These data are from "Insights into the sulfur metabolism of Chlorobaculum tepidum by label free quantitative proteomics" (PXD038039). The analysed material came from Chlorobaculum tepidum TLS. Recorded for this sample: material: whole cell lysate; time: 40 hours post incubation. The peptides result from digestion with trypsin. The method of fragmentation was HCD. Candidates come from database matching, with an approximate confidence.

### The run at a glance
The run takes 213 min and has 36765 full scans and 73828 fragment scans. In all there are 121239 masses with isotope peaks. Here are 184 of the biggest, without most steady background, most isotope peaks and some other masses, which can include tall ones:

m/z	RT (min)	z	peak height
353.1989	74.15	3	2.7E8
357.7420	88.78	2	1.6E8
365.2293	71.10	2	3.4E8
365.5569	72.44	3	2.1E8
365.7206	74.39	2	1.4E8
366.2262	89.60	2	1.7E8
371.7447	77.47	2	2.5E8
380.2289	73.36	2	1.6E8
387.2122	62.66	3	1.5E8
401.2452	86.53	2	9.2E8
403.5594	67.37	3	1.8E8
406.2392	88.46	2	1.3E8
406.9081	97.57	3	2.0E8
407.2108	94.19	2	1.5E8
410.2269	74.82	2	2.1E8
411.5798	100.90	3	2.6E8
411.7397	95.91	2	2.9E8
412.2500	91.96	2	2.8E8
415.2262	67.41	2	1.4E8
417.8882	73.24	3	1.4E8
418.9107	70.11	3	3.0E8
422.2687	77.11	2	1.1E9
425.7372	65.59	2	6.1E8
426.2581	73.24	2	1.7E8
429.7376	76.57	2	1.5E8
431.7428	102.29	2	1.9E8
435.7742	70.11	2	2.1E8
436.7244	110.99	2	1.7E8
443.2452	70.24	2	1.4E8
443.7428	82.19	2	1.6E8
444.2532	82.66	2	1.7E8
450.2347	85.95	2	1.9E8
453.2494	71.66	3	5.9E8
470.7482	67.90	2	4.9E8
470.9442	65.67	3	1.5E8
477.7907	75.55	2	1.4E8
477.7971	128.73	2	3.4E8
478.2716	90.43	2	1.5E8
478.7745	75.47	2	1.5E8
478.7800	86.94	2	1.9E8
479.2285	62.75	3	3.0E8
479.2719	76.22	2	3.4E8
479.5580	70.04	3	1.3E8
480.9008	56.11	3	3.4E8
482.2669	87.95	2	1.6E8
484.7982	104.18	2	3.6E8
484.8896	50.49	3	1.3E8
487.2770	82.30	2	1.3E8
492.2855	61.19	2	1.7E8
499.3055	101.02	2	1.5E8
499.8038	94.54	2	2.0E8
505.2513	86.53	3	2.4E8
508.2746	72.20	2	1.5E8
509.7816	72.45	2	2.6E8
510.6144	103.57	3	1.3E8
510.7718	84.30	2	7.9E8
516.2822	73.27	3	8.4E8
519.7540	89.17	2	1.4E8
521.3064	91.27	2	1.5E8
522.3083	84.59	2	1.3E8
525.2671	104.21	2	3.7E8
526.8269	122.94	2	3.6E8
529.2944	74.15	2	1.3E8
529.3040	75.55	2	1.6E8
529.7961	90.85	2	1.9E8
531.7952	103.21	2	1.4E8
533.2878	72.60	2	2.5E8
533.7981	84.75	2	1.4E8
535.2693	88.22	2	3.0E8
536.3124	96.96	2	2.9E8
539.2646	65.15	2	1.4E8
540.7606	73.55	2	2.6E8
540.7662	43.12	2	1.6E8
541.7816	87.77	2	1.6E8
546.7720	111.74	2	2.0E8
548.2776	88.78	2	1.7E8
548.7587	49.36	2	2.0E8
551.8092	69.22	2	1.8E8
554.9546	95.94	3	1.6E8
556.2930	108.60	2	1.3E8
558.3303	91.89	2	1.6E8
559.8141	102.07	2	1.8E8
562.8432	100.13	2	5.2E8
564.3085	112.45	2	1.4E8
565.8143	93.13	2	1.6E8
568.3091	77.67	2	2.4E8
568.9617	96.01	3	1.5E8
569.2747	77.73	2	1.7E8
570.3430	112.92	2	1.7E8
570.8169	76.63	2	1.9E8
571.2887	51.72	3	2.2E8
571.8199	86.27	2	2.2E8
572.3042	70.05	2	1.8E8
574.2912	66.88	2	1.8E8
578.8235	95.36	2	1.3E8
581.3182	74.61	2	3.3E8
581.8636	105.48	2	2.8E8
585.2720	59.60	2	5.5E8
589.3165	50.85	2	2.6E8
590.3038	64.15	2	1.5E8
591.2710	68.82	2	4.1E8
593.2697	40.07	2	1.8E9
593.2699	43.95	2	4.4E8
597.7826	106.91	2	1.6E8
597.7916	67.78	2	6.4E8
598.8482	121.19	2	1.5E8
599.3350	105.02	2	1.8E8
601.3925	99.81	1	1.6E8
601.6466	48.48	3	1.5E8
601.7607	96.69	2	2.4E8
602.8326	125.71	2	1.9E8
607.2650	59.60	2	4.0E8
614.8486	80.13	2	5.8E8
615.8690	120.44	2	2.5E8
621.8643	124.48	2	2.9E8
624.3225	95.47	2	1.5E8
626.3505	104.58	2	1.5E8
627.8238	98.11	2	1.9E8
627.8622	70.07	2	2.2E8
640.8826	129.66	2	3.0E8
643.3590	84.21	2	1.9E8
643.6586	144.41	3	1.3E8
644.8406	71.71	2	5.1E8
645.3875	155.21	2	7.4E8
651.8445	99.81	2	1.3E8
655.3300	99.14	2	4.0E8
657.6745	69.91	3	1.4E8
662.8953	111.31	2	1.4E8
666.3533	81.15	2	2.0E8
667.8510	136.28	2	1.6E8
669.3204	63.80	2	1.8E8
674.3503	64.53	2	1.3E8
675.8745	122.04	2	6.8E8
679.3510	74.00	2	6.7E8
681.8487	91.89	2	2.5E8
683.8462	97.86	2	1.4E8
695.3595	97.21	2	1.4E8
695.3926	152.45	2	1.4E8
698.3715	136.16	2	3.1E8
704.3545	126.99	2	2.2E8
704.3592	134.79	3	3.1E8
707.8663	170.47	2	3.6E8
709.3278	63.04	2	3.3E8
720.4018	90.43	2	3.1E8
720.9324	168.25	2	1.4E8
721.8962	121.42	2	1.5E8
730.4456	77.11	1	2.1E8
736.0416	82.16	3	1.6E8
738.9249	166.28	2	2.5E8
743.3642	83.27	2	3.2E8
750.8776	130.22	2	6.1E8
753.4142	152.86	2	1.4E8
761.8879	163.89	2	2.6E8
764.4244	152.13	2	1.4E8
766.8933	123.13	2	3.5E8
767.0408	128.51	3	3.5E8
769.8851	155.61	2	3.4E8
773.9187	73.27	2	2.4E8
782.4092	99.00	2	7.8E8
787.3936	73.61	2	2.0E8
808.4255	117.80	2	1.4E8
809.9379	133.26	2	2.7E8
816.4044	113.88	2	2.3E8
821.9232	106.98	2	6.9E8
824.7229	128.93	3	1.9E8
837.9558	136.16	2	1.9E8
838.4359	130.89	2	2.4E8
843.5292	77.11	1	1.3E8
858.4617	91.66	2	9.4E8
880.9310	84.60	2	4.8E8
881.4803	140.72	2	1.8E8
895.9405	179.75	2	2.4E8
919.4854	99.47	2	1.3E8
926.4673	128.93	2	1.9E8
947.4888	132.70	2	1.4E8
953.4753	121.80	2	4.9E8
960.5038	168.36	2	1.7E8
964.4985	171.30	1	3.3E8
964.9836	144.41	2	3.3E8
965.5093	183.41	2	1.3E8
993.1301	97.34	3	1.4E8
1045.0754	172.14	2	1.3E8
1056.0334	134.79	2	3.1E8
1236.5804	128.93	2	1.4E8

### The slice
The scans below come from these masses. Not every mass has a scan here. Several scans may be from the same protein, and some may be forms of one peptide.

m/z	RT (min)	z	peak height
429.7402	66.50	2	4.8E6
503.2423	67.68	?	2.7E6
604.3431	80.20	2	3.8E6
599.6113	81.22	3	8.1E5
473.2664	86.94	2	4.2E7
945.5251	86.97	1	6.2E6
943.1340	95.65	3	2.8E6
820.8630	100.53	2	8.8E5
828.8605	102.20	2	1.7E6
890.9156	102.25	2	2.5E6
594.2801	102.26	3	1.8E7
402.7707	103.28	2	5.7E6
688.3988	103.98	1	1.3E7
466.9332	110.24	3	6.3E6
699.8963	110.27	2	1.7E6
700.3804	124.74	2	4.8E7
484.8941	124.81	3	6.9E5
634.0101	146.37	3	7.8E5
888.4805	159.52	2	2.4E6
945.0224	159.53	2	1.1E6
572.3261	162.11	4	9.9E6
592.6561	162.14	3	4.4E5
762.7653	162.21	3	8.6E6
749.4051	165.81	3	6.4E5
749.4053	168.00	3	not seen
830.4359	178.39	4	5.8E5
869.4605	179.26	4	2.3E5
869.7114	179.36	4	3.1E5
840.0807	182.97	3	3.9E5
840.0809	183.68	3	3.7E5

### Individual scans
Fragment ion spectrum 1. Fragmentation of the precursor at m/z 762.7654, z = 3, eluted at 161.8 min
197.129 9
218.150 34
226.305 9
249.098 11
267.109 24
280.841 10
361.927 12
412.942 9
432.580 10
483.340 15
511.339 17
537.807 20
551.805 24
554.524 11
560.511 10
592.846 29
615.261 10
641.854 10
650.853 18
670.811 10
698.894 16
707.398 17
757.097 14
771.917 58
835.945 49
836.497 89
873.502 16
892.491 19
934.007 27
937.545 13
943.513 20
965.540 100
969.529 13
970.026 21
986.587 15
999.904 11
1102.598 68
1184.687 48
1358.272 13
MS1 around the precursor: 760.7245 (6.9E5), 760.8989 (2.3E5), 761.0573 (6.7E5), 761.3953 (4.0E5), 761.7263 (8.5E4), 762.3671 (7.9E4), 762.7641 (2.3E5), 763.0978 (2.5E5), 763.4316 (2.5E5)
Putative peptide: RIQIPLDEHPTIEQLTALAK
Chance of being right: 99%
From: Citrate lyase, subunit1 (CT1089, Q8KDG1)
Assignments:
218.150 → y2+
249.098 → EH-H2O internal
267.109 → EH internal
483.340 → a4+
511.339 → b4+
551.805 → b9++
592.846 → y11++
641.854 → b11-H2O++
650.853 → b11++
707.398 → b12++
771.917 → b13++
835.945 → b14++
836.497 → b7+
873.502 → y8+
892.491 → b15++
934.007 → b16-H2O++
937.545 → a8+
965.540 → b8+
969.529 → b17-H2O++
970.026 → b17-H2O++ iso1
986.587 → y9+
1102.598 → b9+
1184.687 → y11+

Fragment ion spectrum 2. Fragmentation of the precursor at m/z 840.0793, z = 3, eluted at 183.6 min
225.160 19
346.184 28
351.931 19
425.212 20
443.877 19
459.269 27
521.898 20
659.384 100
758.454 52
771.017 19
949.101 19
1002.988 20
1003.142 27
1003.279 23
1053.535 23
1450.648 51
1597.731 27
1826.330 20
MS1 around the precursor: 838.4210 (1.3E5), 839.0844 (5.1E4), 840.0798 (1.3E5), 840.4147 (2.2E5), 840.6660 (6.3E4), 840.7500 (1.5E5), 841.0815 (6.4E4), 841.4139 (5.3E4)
Putative peptide: (-17.03)-QVIVAEM(+15.99)LDHDAEFYVSIIGNR
Chance of being right: 90%
From: Citrate lyase, subunit1 (CT1089, Q8KDG1)
Assignments:
346.184 → y3+
459.269 → y4+
659.384 → y6+
758.454 → y7+
1450.648 → b13+
1597.731 → b14+

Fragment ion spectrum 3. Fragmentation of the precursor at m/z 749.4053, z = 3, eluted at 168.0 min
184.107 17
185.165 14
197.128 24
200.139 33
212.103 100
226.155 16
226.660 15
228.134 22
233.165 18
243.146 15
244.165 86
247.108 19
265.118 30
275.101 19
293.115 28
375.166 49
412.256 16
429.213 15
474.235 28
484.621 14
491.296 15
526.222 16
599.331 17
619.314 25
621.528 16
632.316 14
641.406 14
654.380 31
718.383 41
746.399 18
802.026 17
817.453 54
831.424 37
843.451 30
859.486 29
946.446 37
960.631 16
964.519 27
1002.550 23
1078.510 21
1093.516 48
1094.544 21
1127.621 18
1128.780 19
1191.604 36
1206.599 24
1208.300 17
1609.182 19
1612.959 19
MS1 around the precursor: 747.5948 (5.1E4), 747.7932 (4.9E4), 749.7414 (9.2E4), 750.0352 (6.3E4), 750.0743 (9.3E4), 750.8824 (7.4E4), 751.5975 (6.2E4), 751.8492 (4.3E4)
Putative peptide: LFNKWGIPVPNYVVIM(+15.99)DPK
Chance of being right: 90%
From: Citrate lyase, subunit1 (CT1089, Q8KDG1)
Assignments:
226.155 → y2-H2O+
233.165 → a2+
243.146 → b2-H2O+
244.165 → y2+
375.166 → PNY internal
474.235 → VPNY internal
619.314 → y5+
654.380 → y6-CH4SO+
718.383 → y6+
746.399 → b6+
817.453 → y7+
859.486 → b7+
1094.544 → y9+
1191.604 → y10+

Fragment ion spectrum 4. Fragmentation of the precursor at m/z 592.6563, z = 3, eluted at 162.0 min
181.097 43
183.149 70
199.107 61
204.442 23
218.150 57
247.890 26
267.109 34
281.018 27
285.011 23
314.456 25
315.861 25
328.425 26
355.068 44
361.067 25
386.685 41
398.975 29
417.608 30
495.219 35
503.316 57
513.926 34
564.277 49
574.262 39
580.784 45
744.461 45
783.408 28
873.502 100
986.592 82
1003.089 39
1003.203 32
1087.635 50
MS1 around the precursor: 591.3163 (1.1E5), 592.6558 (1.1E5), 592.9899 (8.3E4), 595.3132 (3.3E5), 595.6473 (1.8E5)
Against scan 1, this peptide measures about 510.33 Da lighter. Shared peaks include scan 1's y2+, y8+ and y9+. Shifted by that mass, divided by the ion's charge: that scan's b14++ to 580.784 (b10++ here).
Putative peptide: PLDEHPTIEQLTALAK
Chance of being right: 99%
From: Citrate lyase, subunit1 (CT1089, Q8KDG1)
Assignments:
181.097 → PT-H2O internal
183.149 → a2+
199.107 → PT internal
218.150 → y2+
267.109 → EH internal
386.685 → b7-H2O++
495.219 → LDEH internal
503.316 → y5+
574.262 → b5-H2O+
580.784 → b10++
744.461 → y7+
783.408 → y14++
873.502 → y8+
986.592 → y9+
1087.635 → y10+

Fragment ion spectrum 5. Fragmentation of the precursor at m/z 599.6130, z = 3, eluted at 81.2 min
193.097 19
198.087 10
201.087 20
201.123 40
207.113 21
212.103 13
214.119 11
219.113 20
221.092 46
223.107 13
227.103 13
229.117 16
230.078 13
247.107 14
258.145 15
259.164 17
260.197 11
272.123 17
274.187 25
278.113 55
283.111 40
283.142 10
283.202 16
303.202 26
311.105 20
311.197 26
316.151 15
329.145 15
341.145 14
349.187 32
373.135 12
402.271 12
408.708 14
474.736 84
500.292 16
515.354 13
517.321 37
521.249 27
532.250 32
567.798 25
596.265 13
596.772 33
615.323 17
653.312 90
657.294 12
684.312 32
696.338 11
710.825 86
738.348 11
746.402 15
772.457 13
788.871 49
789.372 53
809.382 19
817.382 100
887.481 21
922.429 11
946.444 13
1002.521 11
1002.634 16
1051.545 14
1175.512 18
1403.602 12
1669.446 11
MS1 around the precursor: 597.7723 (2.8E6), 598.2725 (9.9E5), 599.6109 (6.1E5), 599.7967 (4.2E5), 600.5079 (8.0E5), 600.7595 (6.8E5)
Putative peptide: YGGVDIEDNW(+15.99)DSVRR
Chance of being right: 70%
From: Citrate lyase, subunit1 (CT1089, Q8KDG1), if the peptide is right
Assignments:
193.097 → a2+
201.123 → DI-CO internal
214.119 → GGV internal
221.092 → b2+
229.117 → DI internal
230.078 → DN internal
259.164 → y4++
272.123 → GVD internal
278.113 → b3+
329.145 → GGVD internal
408.708 → y6-H2O++
474.736 → y7++
500.292 → y4-NH3+
517.321 → y4+
532.250 → y8++
596.772 → y9++
615.323 → y5-NH3+
653.312 → y10++
710.825 → y11++
788.871 → y13++
789.372 → y13++ iso1
817.382 → y14++
1175.512 → y9-NH3+

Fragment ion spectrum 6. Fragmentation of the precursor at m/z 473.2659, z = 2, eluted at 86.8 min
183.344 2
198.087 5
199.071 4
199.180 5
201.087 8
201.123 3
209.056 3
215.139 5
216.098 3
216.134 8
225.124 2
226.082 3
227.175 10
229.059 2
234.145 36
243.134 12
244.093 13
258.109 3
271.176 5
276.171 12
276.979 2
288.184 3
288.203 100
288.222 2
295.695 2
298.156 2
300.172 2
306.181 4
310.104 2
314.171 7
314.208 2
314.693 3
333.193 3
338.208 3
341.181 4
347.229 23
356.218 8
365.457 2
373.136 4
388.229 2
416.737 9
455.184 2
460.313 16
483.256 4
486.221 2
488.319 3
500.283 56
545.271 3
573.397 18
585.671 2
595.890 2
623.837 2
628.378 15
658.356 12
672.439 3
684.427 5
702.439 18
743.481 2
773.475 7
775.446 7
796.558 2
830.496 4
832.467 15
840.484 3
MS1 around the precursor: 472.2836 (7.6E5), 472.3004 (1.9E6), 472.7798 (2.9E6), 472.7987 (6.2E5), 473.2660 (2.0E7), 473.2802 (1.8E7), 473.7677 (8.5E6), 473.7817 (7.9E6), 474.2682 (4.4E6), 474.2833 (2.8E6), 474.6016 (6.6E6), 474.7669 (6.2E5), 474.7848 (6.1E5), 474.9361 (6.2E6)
Putative peptide: DGAELLISK
Chance of being right: 99%
From: Citrate lyase, subunit1 (CT1089, Q8KDG1)
Assignments:
216.098 → a3+
216.134 → y2-H2O+
226.082 → b3-H2O+
234.145 → y2+
244.093 → b3+
258.109 → GAE internal
314.171 → AEL internal
314.208 → LIS internal
338.208 → ELL-H2O internal
347.229 → y3+
356.218 → ELL internal
373.136 → b4+
460.313 → y4+
486.221 → b5+
573.397 → y5+
684.427 → y6-H2O+
702.439 → y6+
773.475 → y7+
830.496 → y8+
Likely also present: LGFKPDLR, 2+, precursor 473.28. Ions: y2+ 288.203, y4+ 500.283, y5+ 628.378, b6+ 658.356, y6+ 775.446, y7+ 832.467

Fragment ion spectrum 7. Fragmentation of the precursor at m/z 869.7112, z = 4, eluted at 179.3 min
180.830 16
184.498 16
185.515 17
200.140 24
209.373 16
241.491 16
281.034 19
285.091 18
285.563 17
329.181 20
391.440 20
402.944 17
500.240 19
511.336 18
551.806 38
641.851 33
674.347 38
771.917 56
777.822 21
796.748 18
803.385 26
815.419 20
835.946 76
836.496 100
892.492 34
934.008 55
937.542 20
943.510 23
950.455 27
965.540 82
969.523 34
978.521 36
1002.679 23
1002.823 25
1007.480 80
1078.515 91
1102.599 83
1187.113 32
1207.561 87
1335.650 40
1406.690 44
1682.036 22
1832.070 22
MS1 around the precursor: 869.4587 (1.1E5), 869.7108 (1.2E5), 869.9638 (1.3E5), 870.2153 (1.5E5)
Putative peptide: RIQIPLDEHPTIEQLTALAKEAGFEGEIAER selected as M+1
Chance of being right: 99%
From: Citrate lyase, subunit1 (CT1089, Q8KDG1)
Assignments:
200.140 → AK internal
329.181 → AKE internal
511.336 → b4+
551.806 → b9++
641.851 → b11-H2O++
674.347 → y6+
771.917 → b13++
803.385 → y7+
835.946 → b14++
836.496 → b7+
892.492 → b15++
934.008 → b16-H2O++
937.542 → a8+
950.455 → y8+
965.540 → b8+
969.523 → b17-H2O++
978.521 → b17++
1007.480 → y9+
1078.515 → y10+
1102.599 → b9+
1187.113 → y22++
1207.561 → y11+
1335.650 → y12+
1406.690 → y13+

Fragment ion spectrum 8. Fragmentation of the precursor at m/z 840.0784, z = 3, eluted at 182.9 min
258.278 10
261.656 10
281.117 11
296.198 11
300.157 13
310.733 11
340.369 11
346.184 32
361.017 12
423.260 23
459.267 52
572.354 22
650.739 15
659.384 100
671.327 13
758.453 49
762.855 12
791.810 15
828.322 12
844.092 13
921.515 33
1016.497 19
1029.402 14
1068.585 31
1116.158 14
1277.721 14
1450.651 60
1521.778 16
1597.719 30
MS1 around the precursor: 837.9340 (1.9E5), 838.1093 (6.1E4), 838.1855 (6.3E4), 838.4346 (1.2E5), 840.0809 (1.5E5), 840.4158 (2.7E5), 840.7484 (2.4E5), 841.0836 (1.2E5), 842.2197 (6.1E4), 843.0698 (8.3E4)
Same precursor as scan 2. Recurring here: that scan's b13+, b14+, y3+, y4+, y6+ and y7+.
Putative peptide: (-17.03)-QVIVAEM(+15.99)LDHDAEFYVSIIGNR
Chance of being right: 90%
From: Citrate lyase, subunit1 (CT1089, Q8KDG1)
Assignments:
296.198 → a3+
300.157 → VAE internal
346.184 → y3+
423.260 → b4+
459.267 → y4+
572.354 → y5+
659.384 → y6+
758.453 → y7+
921.515 → y8+
1068.585 → y9+
1450.651 → b13+
1597.719 → b14+

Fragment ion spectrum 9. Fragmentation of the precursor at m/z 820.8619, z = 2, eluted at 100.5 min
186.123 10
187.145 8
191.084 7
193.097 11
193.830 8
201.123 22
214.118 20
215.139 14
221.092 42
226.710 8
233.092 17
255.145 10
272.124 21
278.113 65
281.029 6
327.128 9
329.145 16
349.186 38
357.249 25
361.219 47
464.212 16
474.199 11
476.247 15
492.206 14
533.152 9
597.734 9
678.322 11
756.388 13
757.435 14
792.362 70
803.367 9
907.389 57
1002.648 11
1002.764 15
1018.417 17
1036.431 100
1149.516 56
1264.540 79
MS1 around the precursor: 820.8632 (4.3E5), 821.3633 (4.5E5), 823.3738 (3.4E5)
Putative peptide: YGGVDIEDNW(+15.99)DSVR
Chance of being right: 90%
From: Citrate lyase, subunit1 (CT1089, Q8KDG1)
Assignments:
193.097 → a2+
214.118 → GGV internal
221.092 → b2+
272.124 → GVD internal
278.113 → b3+
329.145 → GGVD internal
361.219 → y3+
464.212 → a5+
474.199 → b5-H2O+
476.247 → y4+
492.206 → b5+
678.322 → y5+
792.362 → y6+
907.389 → y7+
1018.417 → y8-H2O+
1036.431 → y8+
1149.516 → y9+
1264.540 → y10+

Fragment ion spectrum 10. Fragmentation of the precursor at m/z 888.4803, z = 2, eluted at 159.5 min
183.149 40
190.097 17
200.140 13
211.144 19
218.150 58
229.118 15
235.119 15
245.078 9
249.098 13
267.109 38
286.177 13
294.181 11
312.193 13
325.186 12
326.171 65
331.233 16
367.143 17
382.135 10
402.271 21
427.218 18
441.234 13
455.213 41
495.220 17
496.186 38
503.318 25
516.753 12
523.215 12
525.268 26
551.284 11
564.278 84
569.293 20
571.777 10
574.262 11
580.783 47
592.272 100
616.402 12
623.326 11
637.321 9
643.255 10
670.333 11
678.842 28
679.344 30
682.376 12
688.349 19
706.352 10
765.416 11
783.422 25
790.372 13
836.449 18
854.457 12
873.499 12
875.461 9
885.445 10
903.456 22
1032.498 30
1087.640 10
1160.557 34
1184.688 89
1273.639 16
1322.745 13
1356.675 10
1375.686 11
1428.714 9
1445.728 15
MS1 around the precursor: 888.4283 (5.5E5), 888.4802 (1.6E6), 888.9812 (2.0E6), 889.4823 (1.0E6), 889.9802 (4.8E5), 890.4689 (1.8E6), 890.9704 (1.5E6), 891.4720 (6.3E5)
Same neutral mass as scan 4, at another charge, but 3 min earlier. The peaks in common include scan 4's b10++, y2+, y5+, y8+ and y10+.
Putative peptide: PLDEHPTIEQLTALAK
Chance of being right: 99%
From: Citrate lyase, subunit1 (CT1089, Q8KDG1)
Assignments:
183.149 → a2+
200.140 → y2-H2O+
211.144 → b2+
218.150 → y2+
229.118 → LD internal
235.119 → HP internal
245.078 → DE internal
249.098 → EH-H2O internal
267.109 → EH internal
286.177 → LTA internal
294.181 → PTI-H2O internal
312.193 → PTI internal
326.171 → b3+
331.233 → y3+
382.135 → DEH internal
402.271 → y4+
427.218 → a4+
441.234 → PTIE internal
455.213 → b4+
495.220 → LDEH internal
503.318 → y5+
516.753 → b9++
564.278 → a5+
569.293 → PTIEQ internal
571.777 → b10-H2O++
574.262 → b5-H2O+
580.783 → b10++
592.272 → b5+
616.402 → y6+
637.321 → b11++
678.842 → b12-H2O++
679.344 → b12-H2O++ iso1
682.376 → PTIEQL internal
790.372 → b7+
873.499 → y8+
875.461 → a8+
885.445 → b8-H2O+
903.456 → b8+
1032.498 → b9+
1087.640 → y10+
1160.557 → b10+
1184.688 → y11+
1273.639 → b11+
1356.675 → b12-H2O+
1445.728 → b13+

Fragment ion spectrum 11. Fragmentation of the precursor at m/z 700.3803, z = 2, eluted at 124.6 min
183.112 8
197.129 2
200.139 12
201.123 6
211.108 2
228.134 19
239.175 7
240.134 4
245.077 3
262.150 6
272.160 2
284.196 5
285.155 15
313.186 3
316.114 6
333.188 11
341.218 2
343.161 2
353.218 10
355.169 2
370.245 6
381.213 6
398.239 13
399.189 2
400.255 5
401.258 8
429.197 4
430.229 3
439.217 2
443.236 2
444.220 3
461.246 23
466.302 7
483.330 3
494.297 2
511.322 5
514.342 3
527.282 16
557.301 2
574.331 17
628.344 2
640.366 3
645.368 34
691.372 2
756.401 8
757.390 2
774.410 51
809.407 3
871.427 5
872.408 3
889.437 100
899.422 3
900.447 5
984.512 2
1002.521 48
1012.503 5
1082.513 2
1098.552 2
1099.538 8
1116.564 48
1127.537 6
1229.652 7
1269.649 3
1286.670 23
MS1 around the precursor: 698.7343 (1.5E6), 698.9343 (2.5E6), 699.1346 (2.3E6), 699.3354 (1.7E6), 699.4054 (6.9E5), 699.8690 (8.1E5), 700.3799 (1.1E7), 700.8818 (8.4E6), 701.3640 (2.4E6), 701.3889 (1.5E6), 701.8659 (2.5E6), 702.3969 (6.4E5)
Putative peptide: IGLNLDEAIQASR
Chance of being right: 99%
From: Citrate lyase, subunit1 (CT1089, Q8KDG1)
Assignments:
200.139 → LN-CO internal
228.134 → LN internal
245.077 → DE internal
262.150 → y2+
284.196 → b3+
285.155 → GLN internal
313.186 → AIQ internal
316.114 → DEA internal
333.188 → y3+
341.218 → LNL internal
343.161 → NLD internal
370.245 → a4+
381.213 → b4-NH3+
398.239 → b4+
429.197 → LDEA internal
443.236 → y4-H2O+
444.220 → y4-NH3+
461.246 → y4+
483.330 → a5+
494.297 → b5-NH3+
511.322 → b5+
557.301 → y5-NH3+
574.331 → y5+
628.344 → y6-NH3+
645.368 → y6+
691.372 → precursor-H2O++
756.401 → y7-H2O+
757.390 → y7-NH3+
774.410 → y7+
809.407 → b8-NH3+
871.427 → y8-H2O+
872.408 → y8-NH3+
889.437 → y8+
984.512 → y9-H2O+
1002.521 → y9+
1098.552 → y10-H2O+
1099.538 → y10-NH3+
1116.564 → y10+
1229.652 → y11+
1269.649 → y12-NH3+
1286.670 → y12+
Likely also present: SLANIMELPPGEK, 2+, precursor 699.87. Ions: b2+ 201.123, b3+ 272.160, y4+ 430.229, y5+ 527.282, y6+ 640.366, y8+ 900.447

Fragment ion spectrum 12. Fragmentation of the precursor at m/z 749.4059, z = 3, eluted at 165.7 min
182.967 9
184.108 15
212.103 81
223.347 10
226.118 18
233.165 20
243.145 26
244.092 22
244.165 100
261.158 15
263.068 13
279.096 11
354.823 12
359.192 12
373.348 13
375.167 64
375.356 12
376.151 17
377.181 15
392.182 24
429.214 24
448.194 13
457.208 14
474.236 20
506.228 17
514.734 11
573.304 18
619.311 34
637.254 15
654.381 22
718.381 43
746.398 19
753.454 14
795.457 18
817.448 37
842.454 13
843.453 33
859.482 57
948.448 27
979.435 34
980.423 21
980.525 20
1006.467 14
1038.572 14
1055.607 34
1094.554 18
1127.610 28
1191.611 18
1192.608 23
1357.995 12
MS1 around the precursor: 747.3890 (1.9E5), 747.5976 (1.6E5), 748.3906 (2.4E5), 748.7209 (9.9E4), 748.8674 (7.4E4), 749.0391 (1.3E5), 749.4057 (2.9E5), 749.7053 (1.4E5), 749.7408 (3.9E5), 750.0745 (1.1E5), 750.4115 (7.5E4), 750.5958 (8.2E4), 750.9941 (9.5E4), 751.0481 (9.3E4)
Same precursor as scan 3, but 2 min earlier. Shared peaks include scan 3's b6+, b7+, y2+, y5+, y6+, y7+, y9+ and y10+.
Putative peptide: LFNKWGIPVPNYVVIM(+15.99)DPK
Chance of being right: 99%
From: Citrate lyase, subunit1 (CT1089, Q8KDG1)
Assignments:
184.108 → PN-CO internal
212.103 → PN internal
233.165 → a2+
243.145 → NK internal
244.165 → y2+
261.158 → b2+
263.068 → M(+15.99)D internal
359.192 → y3+
375.167 → PNY internal
376.151 → IM(+15.99)D internal
377.181 → NYV internal
474.236 → VPNY internal
506.228 → y4+
573.304 → PNYVV internal
619.311 → y5+
654.381 → y6-CH4SO+
718.381 → y6+
746.398 → b6+
753.454 → y7-CH4SO+
817.448 → y7+
842.454 → b7-NH3+
859.482 → b7+
1038.572 → b9-NH3+
1055.607 → b9+
1094.554 → y9+
1127.610 → y10-CH4SO+
1191.611 → y10+
1192.608 → y10+ iso1

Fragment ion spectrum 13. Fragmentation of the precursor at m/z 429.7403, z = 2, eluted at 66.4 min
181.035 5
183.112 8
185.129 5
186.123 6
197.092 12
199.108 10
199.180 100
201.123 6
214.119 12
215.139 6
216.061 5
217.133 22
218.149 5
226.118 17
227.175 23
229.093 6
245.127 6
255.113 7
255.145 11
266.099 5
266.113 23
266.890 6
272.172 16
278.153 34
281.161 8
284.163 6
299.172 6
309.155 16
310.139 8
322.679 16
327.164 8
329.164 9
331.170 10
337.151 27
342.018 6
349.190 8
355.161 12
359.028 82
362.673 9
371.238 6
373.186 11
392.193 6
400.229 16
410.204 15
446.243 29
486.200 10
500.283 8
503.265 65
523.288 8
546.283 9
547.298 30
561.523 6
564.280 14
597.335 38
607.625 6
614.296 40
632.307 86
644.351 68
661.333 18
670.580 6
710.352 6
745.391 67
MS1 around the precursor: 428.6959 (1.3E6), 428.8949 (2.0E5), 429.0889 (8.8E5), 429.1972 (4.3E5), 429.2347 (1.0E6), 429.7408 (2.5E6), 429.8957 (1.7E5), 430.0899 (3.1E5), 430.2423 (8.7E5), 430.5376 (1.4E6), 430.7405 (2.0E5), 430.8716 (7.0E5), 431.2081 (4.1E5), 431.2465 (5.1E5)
Putative peptide: ILEGPAMK
Chance of being right: 99%
From: Citrate lyase, subunit1 (CT1089, Q8KDG1)
Assignments:
199.180 → a2+
226.118 → GPA internal
227.175 → b2+
278.153 → y2+
349.190 → y3+
355.161 → EGPA internal
446.243 → y4+
503.265 → y5+
614.296 → y6-H2O+
632.307 → y6+
745.391 → y7+

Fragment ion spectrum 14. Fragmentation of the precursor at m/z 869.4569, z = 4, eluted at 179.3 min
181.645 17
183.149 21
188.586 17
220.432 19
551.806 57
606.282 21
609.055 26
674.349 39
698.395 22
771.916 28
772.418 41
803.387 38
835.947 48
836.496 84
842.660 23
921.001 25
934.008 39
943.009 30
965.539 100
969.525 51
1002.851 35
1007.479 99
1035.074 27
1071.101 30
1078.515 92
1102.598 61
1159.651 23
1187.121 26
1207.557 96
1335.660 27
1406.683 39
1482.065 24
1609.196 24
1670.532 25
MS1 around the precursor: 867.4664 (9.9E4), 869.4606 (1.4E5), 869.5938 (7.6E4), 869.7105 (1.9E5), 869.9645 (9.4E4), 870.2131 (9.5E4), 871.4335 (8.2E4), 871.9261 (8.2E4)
Relative to scan 1, this peptide measures about 1188.52 Da heavier. Recurring here: that scan's b7+, b8+, b9+, b9++, b13++ and b14++. Moved by the same mass, divided by the ion's charge: scan 1's y2+ to 1406.683 (y13+ here), y11++ to 1187.121 (y22++ here).
Putative peptide: RIQIPLDEHPTIEQLTALAKEAGFEGEIAER
Chance of being right: 90%
From: Citrate lyase, subunit1 (CT1089, Q8KDG1)
Assignments:
551.806 → b9++
674.349 → y6+
698.395 → b12-H2O++
771.916 → b13++
772.418 → b13++ iso1
803.387 → y7+
835.947 → b14++
836.496 → b7+
934.008 → b16-H2O++
943.009 → b16++
965.539 → b8+
969.525 → b17-H2O++
1007.479 → y9+
1035.074 → b18++
1078.515 → y10+
1102.598 → b9+
1187.121 → y22++
1207.557 → y11+
1335.660 → y12+
1406.683 → y13+

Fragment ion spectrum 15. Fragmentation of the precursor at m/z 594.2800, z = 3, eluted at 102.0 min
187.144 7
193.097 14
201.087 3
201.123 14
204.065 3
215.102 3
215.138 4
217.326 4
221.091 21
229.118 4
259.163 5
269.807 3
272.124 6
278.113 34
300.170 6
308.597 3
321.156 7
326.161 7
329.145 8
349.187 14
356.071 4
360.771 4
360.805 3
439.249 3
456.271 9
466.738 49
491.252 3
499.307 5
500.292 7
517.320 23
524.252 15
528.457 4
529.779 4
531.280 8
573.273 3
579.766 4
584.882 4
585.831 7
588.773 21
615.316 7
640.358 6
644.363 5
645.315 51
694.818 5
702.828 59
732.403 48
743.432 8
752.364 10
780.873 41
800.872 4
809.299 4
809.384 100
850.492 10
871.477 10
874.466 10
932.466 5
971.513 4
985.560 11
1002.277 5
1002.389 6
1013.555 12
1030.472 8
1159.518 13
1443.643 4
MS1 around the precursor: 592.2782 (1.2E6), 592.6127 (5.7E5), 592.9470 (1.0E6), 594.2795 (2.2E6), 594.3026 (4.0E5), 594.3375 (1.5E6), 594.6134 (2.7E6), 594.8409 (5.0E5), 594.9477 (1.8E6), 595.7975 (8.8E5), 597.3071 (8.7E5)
Compared with scan 9, the neutral mass is about 140.11 Da heavier. Recurring here: scan 9's b2+ and b3+. Moved by the same mass: scan 9's y6+ to 932.466 (y7+ here).
Putative peptide: YGGVDIEDNWDSVRR
Chance of being right: 99%
From: Citrate lyase, subunit1 (CT1089, Q8KDG1)
Assignments:
193.097 → a2+
201.123 → DI-CO internal
215.102 → VD internal
221.091 → b2+
229.118 → DI internal
259.163 → y4++
272.124 → GVD internal
278.113 → b3+
329.145 → GGVD internal
466.738 → y7++
499.307 → y4-H2O+
500.292 → y4-NH3+
517.320 → y4+
524.252 → y8++
579.766 → y9-H2O++
588.773 → y9++
615.316 → y5-NH3+
645.315 → y10++
702.828 → y11++
752.364 → y12++
780.873 → y13++
800.872 → y14-NH3++
809.384 → y14++
932.466 → y7+
1030.472 → y8-NH3+
1159.518 → y9-NH3+

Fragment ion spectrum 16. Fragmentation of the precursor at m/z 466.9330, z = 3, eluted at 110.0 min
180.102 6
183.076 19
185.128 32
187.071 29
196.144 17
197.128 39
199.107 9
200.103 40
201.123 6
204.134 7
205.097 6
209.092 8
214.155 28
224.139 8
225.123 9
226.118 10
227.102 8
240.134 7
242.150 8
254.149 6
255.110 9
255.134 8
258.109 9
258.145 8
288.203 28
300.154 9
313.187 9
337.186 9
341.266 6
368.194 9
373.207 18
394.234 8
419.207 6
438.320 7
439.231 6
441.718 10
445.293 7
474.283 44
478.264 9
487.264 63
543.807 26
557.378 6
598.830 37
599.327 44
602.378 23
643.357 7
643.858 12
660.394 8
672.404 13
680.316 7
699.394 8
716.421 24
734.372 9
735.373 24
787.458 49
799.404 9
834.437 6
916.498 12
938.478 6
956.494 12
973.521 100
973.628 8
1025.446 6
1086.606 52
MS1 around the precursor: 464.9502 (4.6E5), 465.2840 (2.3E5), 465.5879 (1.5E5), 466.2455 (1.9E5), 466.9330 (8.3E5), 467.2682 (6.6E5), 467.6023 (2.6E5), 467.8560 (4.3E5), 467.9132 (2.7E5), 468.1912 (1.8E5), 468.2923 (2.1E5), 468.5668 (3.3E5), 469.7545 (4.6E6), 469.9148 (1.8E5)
Putative peptide: LAQLGEANKWLR
Chance of being right: 99%
From: Citrate lyase, subunit1 (CT1089, Q8KDG1)
Assignments:
185.128 → b2+
187.071 → GE internal
200.103 → AQ internal
214.155 → QL-CO internal
242.150 → QL internal
258.109 → GEA internal
288.203 → y2+
300.154 → LGE internal
313.187 → b3+
394.234 → y6++
474.283 → y3+
478.264 → y8-H2O++
487.264 → y8++
543.807 → y9++
598.830 → y10-H2O++
599.327 → y10-NH3++
602.378 → y4+
643.357 → y11++
699.394 → y5-NH3+
716.421 → y5+
787.458 → y6+
916.498 → y7+
956.494 → y8-NH3+
973.521 → y8+
1086.606 → y9+

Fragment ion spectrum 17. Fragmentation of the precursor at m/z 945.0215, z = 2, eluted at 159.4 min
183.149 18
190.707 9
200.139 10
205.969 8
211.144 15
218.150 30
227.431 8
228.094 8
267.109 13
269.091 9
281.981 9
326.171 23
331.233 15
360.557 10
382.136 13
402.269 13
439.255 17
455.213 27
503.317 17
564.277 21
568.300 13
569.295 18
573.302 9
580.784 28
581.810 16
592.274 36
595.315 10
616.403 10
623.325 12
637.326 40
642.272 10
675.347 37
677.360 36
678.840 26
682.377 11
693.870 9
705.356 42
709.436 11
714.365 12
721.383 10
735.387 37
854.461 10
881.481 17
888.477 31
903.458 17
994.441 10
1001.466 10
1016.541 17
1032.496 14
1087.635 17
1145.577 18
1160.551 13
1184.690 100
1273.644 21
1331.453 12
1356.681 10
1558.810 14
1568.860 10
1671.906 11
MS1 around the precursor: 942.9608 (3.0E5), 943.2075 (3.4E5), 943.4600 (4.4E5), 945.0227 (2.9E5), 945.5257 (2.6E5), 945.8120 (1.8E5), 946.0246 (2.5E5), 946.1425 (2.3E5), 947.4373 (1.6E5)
Relative to scan 4, the neutral mass is about 113.08 Da heavier. The peaks in common include that scan's y2+, y5+ and y10+. Moved by the same mass, divided by the ion's charge: scan 4's b10++ to 637.326 (b11++ here).
Putative peptide: IPLDEHPTIEQLTALAK
Chance of being right: 99%
From: Citrate lyase, subunit1 (CT1089, Q8KDG1)
Assignments:
183.149 → a2+
200.139 → y2-H2O+
211.144 → b2+
218.150 → y2+
267.109 → EH internal
326.171 → PLD internal
331.233 → y3+
382.136 → DEH internal
402.269 → y4+
439.255 → b4+
455.213 → PLDE internal
503.317 → y5+
568.300 → b5+
569.295 → PTIEQ internal
573.302 → b10++
592.274 → PLDEH internal
616.403 → y6+
637.326 → b11++
677.360 → a6+
682.377 → PTIEQL internal
693.870 → b12++
705.356 → b6+
735.387 → b13-H2O++
888.477 → y16++
903.458 → b8+
1016.541 → b9+
1087.635 → y10+
1145.577 → b10+
1184.690 → y11+
1273.644 → b11+
1558.810 → b14+
1671.906 → b15+

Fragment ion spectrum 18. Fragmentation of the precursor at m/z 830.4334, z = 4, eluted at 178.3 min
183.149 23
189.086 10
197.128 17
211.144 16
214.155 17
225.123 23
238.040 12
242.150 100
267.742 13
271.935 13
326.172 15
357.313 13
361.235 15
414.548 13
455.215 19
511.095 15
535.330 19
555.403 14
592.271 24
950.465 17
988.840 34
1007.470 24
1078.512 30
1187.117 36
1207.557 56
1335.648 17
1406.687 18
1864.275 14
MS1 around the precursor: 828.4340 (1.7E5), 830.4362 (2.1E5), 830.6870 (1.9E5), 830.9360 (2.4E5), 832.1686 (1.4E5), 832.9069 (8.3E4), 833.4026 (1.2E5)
Compared with scan 14, this peptide measures about 156.09 Da lighter. Recurring here: that scan's y9+, y10+, y11+, y12+, y13+ and y22++.
Putative peptide: IQIPLDEHPTIEQLTALAKEAGFEGEIAER
Chance of being right: 90%
From: Citrate lyase, subunit1 (CT1089, Q8KDG1)
Assignments:
183.149 → IP-CO internal
211.144 → IP internal
214.155 → a2+
225.123 → b2-NH3+
242.150 → b2+
326.172 → PLD internal
455.215 → PLDE internal
592.271 → PLDEH internal
950.465 → y8+
988.840 → y27+++
1007.470 → y9+
1078.512 → y10+
1187.117 → y22++
1207.557 → y11+
1335.648 → y12+
1406.687 → y13+

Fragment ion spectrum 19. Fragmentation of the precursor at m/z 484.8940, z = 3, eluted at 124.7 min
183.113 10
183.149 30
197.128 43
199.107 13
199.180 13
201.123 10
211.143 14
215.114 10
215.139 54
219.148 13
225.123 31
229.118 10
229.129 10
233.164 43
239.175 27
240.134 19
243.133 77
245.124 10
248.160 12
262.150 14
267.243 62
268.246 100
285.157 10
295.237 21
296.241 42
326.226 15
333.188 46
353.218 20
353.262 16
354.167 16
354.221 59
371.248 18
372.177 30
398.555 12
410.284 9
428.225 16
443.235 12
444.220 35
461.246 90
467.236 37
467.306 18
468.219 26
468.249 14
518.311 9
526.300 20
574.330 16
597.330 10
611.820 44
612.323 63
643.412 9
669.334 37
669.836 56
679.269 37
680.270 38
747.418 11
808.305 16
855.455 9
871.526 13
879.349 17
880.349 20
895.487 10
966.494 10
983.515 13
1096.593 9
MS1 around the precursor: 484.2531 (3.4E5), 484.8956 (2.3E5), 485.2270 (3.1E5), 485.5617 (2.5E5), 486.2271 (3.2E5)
Relative to scan 11, the neutral mass is about 52.91 Da heavier. The peaks in common include scan 11's y2+, y3+, y4+ and y5+.
Putative peptide: IGLNLDEAIQASR and an iron(III) ion in place of three protons (+52.911 Da), position not fixed by the fragments
Chance of being right: 90%
From: Citrate lyase, subunit1 (CT1089, Q8KDG1)
Assignments:
245.124 → y2-NH3+
262.150 → y2+
333.188 → y3+
443.235 → y4-H2O+
444.220 → y4-NH3+
461.246 → y4+
574.330 → y5+
808.305 → b7+
879.349 → b8+

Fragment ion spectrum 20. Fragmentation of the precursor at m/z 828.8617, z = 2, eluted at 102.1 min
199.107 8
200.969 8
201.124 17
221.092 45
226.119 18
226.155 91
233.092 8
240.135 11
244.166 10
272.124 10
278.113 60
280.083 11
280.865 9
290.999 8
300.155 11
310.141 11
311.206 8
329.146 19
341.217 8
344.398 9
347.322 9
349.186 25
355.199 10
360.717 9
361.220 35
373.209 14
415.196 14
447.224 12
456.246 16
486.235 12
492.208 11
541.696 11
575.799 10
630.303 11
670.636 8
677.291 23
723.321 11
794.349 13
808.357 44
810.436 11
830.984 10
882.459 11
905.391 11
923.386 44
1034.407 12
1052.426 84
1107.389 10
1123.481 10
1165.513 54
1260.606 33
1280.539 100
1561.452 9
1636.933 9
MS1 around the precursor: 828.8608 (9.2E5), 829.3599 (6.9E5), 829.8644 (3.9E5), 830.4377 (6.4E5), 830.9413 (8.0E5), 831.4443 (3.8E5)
Compared with scan 9, the neutral mass is about 16.00 Da heavier. Shared peaks include that scan's b2+, b3+, b5+ and y3+. Moved by the same mass: that scan's y6+ to 808.357, y7+ to 923.386, y8+ to 1052.426, y9+ to 1165.513, y10+ to 1280.539.
Putative peptide: YGGVDIEDNW(+31.99)DSVR
Chance of being right: 85%
From: Citrate lyase, subunit1 (CT1089, Q8KDG1)
Assignments:
221.092 → b2+
272.124 → GVD internal
278.113 → b3+
329.146 → GGVD internal
361.220 → y3+
492.208 → b5+
677.291 → y5-NH3+
808.357 → y6+
923.386 → y7+
1052.426 → y8+
1165.513 → y9+
1280.539 → y10+

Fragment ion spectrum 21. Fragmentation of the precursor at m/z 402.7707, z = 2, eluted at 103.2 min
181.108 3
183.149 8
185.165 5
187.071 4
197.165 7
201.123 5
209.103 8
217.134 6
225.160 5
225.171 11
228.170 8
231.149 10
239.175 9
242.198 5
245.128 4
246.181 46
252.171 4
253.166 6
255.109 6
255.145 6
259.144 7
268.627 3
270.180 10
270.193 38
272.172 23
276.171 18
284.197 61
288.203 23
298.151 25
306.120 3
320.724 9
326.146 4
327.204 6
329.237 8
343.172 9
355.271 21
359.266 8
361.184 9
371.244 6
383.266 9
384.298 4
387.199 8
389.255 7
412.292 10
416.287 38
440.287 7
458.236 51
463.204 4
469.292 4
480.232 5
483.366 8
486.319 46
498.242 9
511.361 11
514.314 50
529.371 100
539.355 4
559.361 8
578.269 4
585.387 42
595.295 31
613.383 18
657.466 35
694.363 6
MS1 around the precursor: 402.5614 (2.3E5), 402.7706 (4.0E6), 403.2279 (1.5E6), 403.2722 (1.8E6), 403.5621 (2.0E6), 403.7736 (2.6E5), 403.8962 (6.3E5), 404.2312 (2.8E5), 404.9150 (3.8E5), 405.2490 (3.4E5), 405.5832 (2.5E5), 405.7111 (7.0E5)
Putative peptide: FKLGLVK
Chance of being right: 99%
From: Citrate lyase, subunit1 (CT1089, Q8KDG1)
Assignments:
228.170 → y2-H2O+
246.181 → y2+
259.144 → b2-NH3+
270.180 → GLV internal
276.171 → b2+
284.197 → LGL internal
320.724 → y6-NH3++
329.237 → y6++
359.266 → y3+
371.244 → b3-H2O+
383.266 → LGLV internal
389.255 → b3+
412.292 → KLGL internal
416.287 → y4+
529.371 → y5+
559.361 → b5+
657.466 → y6+
Likely also present: RLPFVHADRP, 3+, precursor 403.23. Ions: b2+ 270.193, y2+ 272.172, y3+ 387.199, y4+ 458.236, b4+ 514.314, y5+ 595.295, b5+ 613.383, y6+ 694.363

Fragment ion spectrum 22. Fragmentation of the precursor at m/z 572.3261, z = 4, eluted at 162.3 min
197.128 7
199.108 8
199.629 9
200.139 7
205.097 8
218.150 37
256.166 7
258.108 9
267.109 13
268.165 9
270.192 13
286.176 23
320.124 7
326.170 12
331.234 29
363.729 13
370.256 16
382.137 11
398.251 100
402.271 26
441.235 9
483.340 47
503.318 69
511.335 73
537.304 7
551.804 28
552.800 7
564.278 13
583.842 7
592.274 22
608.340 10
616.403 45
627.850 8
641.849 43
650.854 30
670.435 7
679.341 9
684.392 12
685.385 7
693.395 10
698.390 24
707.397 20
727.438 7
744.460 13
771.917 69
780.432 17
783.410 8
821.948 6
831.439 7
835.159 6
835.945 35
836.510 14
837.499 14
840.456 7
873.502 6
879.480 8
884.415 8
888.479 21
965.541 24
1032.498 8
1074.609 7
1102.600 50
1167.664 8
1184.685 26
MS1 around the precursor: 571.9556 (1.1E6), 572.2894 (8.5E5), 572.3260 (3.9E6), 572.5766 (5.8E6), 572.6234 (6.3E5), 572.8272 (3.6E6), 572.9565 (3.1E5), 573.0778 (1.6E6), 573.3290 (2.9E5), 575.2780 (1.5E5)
The same neutral mass as scan 1, in a different charge state. Recurring here: that scan's b9++, b11++, b12++, b13++, b14++, y2+, y8+ and y11+.
Putative peptide: RIQIPLDEHPTIEQLTALAK
Chance of being right: 99%
From: Citrate lyase, subunit1 (CT1089, Q8KDG1)
Assignments:
199.108 → PT internal
199.629 → b3++
200.139 → y2-H2O+
218.150 → y2+
256.166 → ALA internal
258.108 → EQ internal
267.109 → EH internal
268.165 → LTA-H2O internal
270.192 → b2+
286.176 → LTA internal
326.170 → PLD internal
331.234 → y3+
363.729 → y7-H2O++
370.256 → a3+
382.137 → DEH internal
398.251 → b3+
402.271 → y4+
441.235 → PTIE internal
483.340 → a4+
503.318 → y5+
511.335 → b4+
551.804 → b9++
583.842 → y11-H2O++
592.274 → PLDEH internal
616.403 → y6+
641.849 → b11-H2O++
650.854 → b11++
698.390 → b12-H2O++
707.397 → b12++
727.438 → y7-NH3+
744.460 → y7+
771.917 → b13++
783.410 → y14++
831.439 → y15-NH3++
835.945 → b14++
873.502 → y8+
879.480 → y16-H2O++
888.479 → y16++
965.541 → b8+
1074.609 → a9+
1102.600 → b9+
1167.664 → y11-NH3+
1184.685 → y11+

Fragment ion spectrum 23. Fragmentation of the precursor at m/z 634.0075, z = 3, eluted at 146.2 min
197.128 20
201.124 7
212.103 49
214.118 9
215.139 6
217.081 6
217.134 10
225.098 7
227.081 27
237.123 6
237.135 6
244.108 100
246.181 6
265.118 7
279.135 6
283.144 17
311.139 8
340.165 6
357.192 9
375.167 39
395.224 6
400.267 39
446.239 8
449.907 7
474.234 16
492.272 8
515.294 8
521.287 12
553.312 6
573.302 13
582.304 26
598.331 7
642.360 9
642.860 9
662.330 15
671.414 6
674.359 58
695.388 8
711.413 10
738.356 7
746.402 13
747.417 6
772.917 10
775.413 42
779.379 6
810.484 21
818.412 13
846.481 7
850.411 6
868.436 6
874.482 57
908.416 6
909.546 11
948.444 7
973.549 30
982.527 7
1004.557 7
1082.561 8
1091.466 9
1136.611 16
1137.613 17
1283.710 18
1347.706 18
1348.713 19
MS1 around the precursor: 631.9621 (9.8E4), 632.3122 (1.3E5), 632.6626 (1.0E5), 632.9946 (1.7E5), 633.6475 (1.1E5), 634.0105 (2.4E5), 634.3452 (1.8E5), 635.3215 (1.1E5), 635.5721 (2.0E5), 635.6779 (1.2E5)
Putative peptide: WGIPVPNYVVIM(+15.99)DPKR
Chance of being right: 99%
From: Citrate lyase, subunit1 (CT1089, Q8KDG1)
Assignments:
197.128 → PV internal
212.103 → PN internal
244.108 → b2+
357.192 → b3+
375.167 → PNY internal
400.267 → y3+
474.234 → VPNY internal
515.294 → y4+
553.312 → b5+
573.302 → PNYVV internal
598.331 → y5-CH4SO+
642.360 → y11-CH4SO++
642.860 → y11-CH4SO++ iso1
662.330 → y5+
674.359 → y11++
711.413 → y6-CH4SO+
746.402 → b7-H2O+
775.413 → y6+
810.484 → y7-CH4SO+
874.482 → y7+
909.546 → y8-CH4SO+
973.549 → y8+
1136.611 → y9+
1137.613 → y9+ iso1
1283.710 → y11-CH4SO+
1347.706 → y11+
1348.713 → y11+ iso1

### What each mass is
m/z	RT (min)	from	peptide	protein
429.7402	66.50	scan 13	ILEGPAMK	Citrate lyase, subunit1 (Q8KDG1)
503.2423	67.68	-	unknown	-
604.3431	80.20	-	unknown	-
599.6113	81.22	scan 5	YGGVDIEDNW(+15.99)DSVRR (uncertain)	Citrate lyase, subunit1 (Q8KDG1), if the peptide is right
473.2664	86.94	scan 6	DGAELLISK	Citrate lyase, subunit1 (Q8KDG1)
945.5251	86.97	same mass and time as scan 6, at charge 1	DGAELLISK	Citrate lyase, subunit1 (Q8KDG1)
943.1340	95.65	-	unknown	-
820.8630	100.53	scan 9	YGGVDIEDNW(+15.99)DSVR	Citrate lyase, subunit1 (Q8KDG1)
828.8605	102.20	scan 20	YGGVDIEDNW(+31.99)DSVR	Citrate lyase, subunit1 (Q8KDG1)
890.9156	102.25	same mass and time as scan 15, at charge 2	YGGVDIEDNWDSVRR	Citrate lyase, subunit1 (Q8KDG1)
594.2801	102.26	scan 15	YGGVDIEDNWDSVRR	Citrate lyase, subunit1 (Q8KDG1)
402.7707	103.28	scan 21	FKLGLVK	Citrate lyase, subunit1 (Q8KDG1)
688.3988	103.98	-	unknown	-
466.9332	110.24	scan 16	LAQLGEANKWLR	Citrate lyase, subunit1 (Q8KDG1)
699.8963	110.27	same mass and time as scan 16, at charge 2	LAQLGEANKWLR	Citrate lyase, subunit1 (Q8KDG1)
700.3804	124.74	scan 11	IGLNLDEAIQASR	Citrate lyase, subunit1 (Q8KDG1)
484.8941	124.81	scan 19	IGLNLDEAIQASR plus an iron(III) ion in place of three protons (+52.911 Da), site not determined	Citrate lyase, subunit1 (Q8KDG1)
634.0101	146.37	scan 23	WGIPVPNYVVIM(+15.99)DPKR	Citrate lyase, subunit1 (Q8KDG1)
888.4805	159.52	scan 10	PLDEHPTIEQLTALAK	Citrate lyase, subunit1 (Q8KDG1)
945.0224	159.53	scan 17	IPLDEHPTIEQLTALAK	Citrate lyase, subunit1 (Q8KDG1)
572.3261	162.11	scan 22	RIQIPLDEHPTIEQLTALAK	Citrate lyase, subunit1 (Q8KDG1)
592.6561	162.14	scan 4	PLDEHPTIEQLTALAK	Citrate lyase, subunit1 (Q8KDG1)
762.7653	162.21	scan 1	RIQIPLDEHPTIEQLTALAK	Citrate lyase, subunit1 (Q8KDG1)
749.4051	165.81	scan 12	LFNKWGIPVPNYVVIM(+15.99)DPK	Citrate lyase, subunit1 (Q8KDG1)
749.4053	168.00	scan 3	LFNKWGIPVPNYVVIM(+15.99)DPK	Citrate lyase, subunit1 (Q8KDG1)
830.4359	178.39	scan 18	IQIPLDEHPTIEQLTALAKEAGFEGEIAER	Citrate lyase, subunit1 (Q8KDG1)
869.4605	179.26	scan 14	RIQIPLDEHPTIEQLTALAKEAGFEGEIAER	Citrate lyase, subunit1 (Q8KDG1)
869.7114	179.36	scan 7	RIQIPLDEHPTIEQLTALAKEAGFEGEIAER selected as M+1	Citrate lyase, subunit1 (Q8KDG1)
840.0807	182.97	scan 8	(-17.03)-QVIVAEM(+15.99)LDHDAEFYVSIIGNR	Citrate lyase, subunit1 (Q8KDG1)
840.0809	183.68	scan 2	(-17.03)-QVIVAEM(+15.99)LDHDAEFYVSIIGNR	Citrate lyase, subunit1 (Q8KDG1)

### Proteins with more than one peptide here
- Scans 1, 2, 3, 4, 6, 7, 8, 9, 10, 11, 12, 13, 14, 15, 16, 17, 18, 19, 20, 21, 22 and 23: 15 peptides of Citrate lyase, subunit1 (CT1089, Q8KDG1). These scans cover residues 4-43, 59-78 and 92-167 of its 398 residues. Scan 5 may belong here too.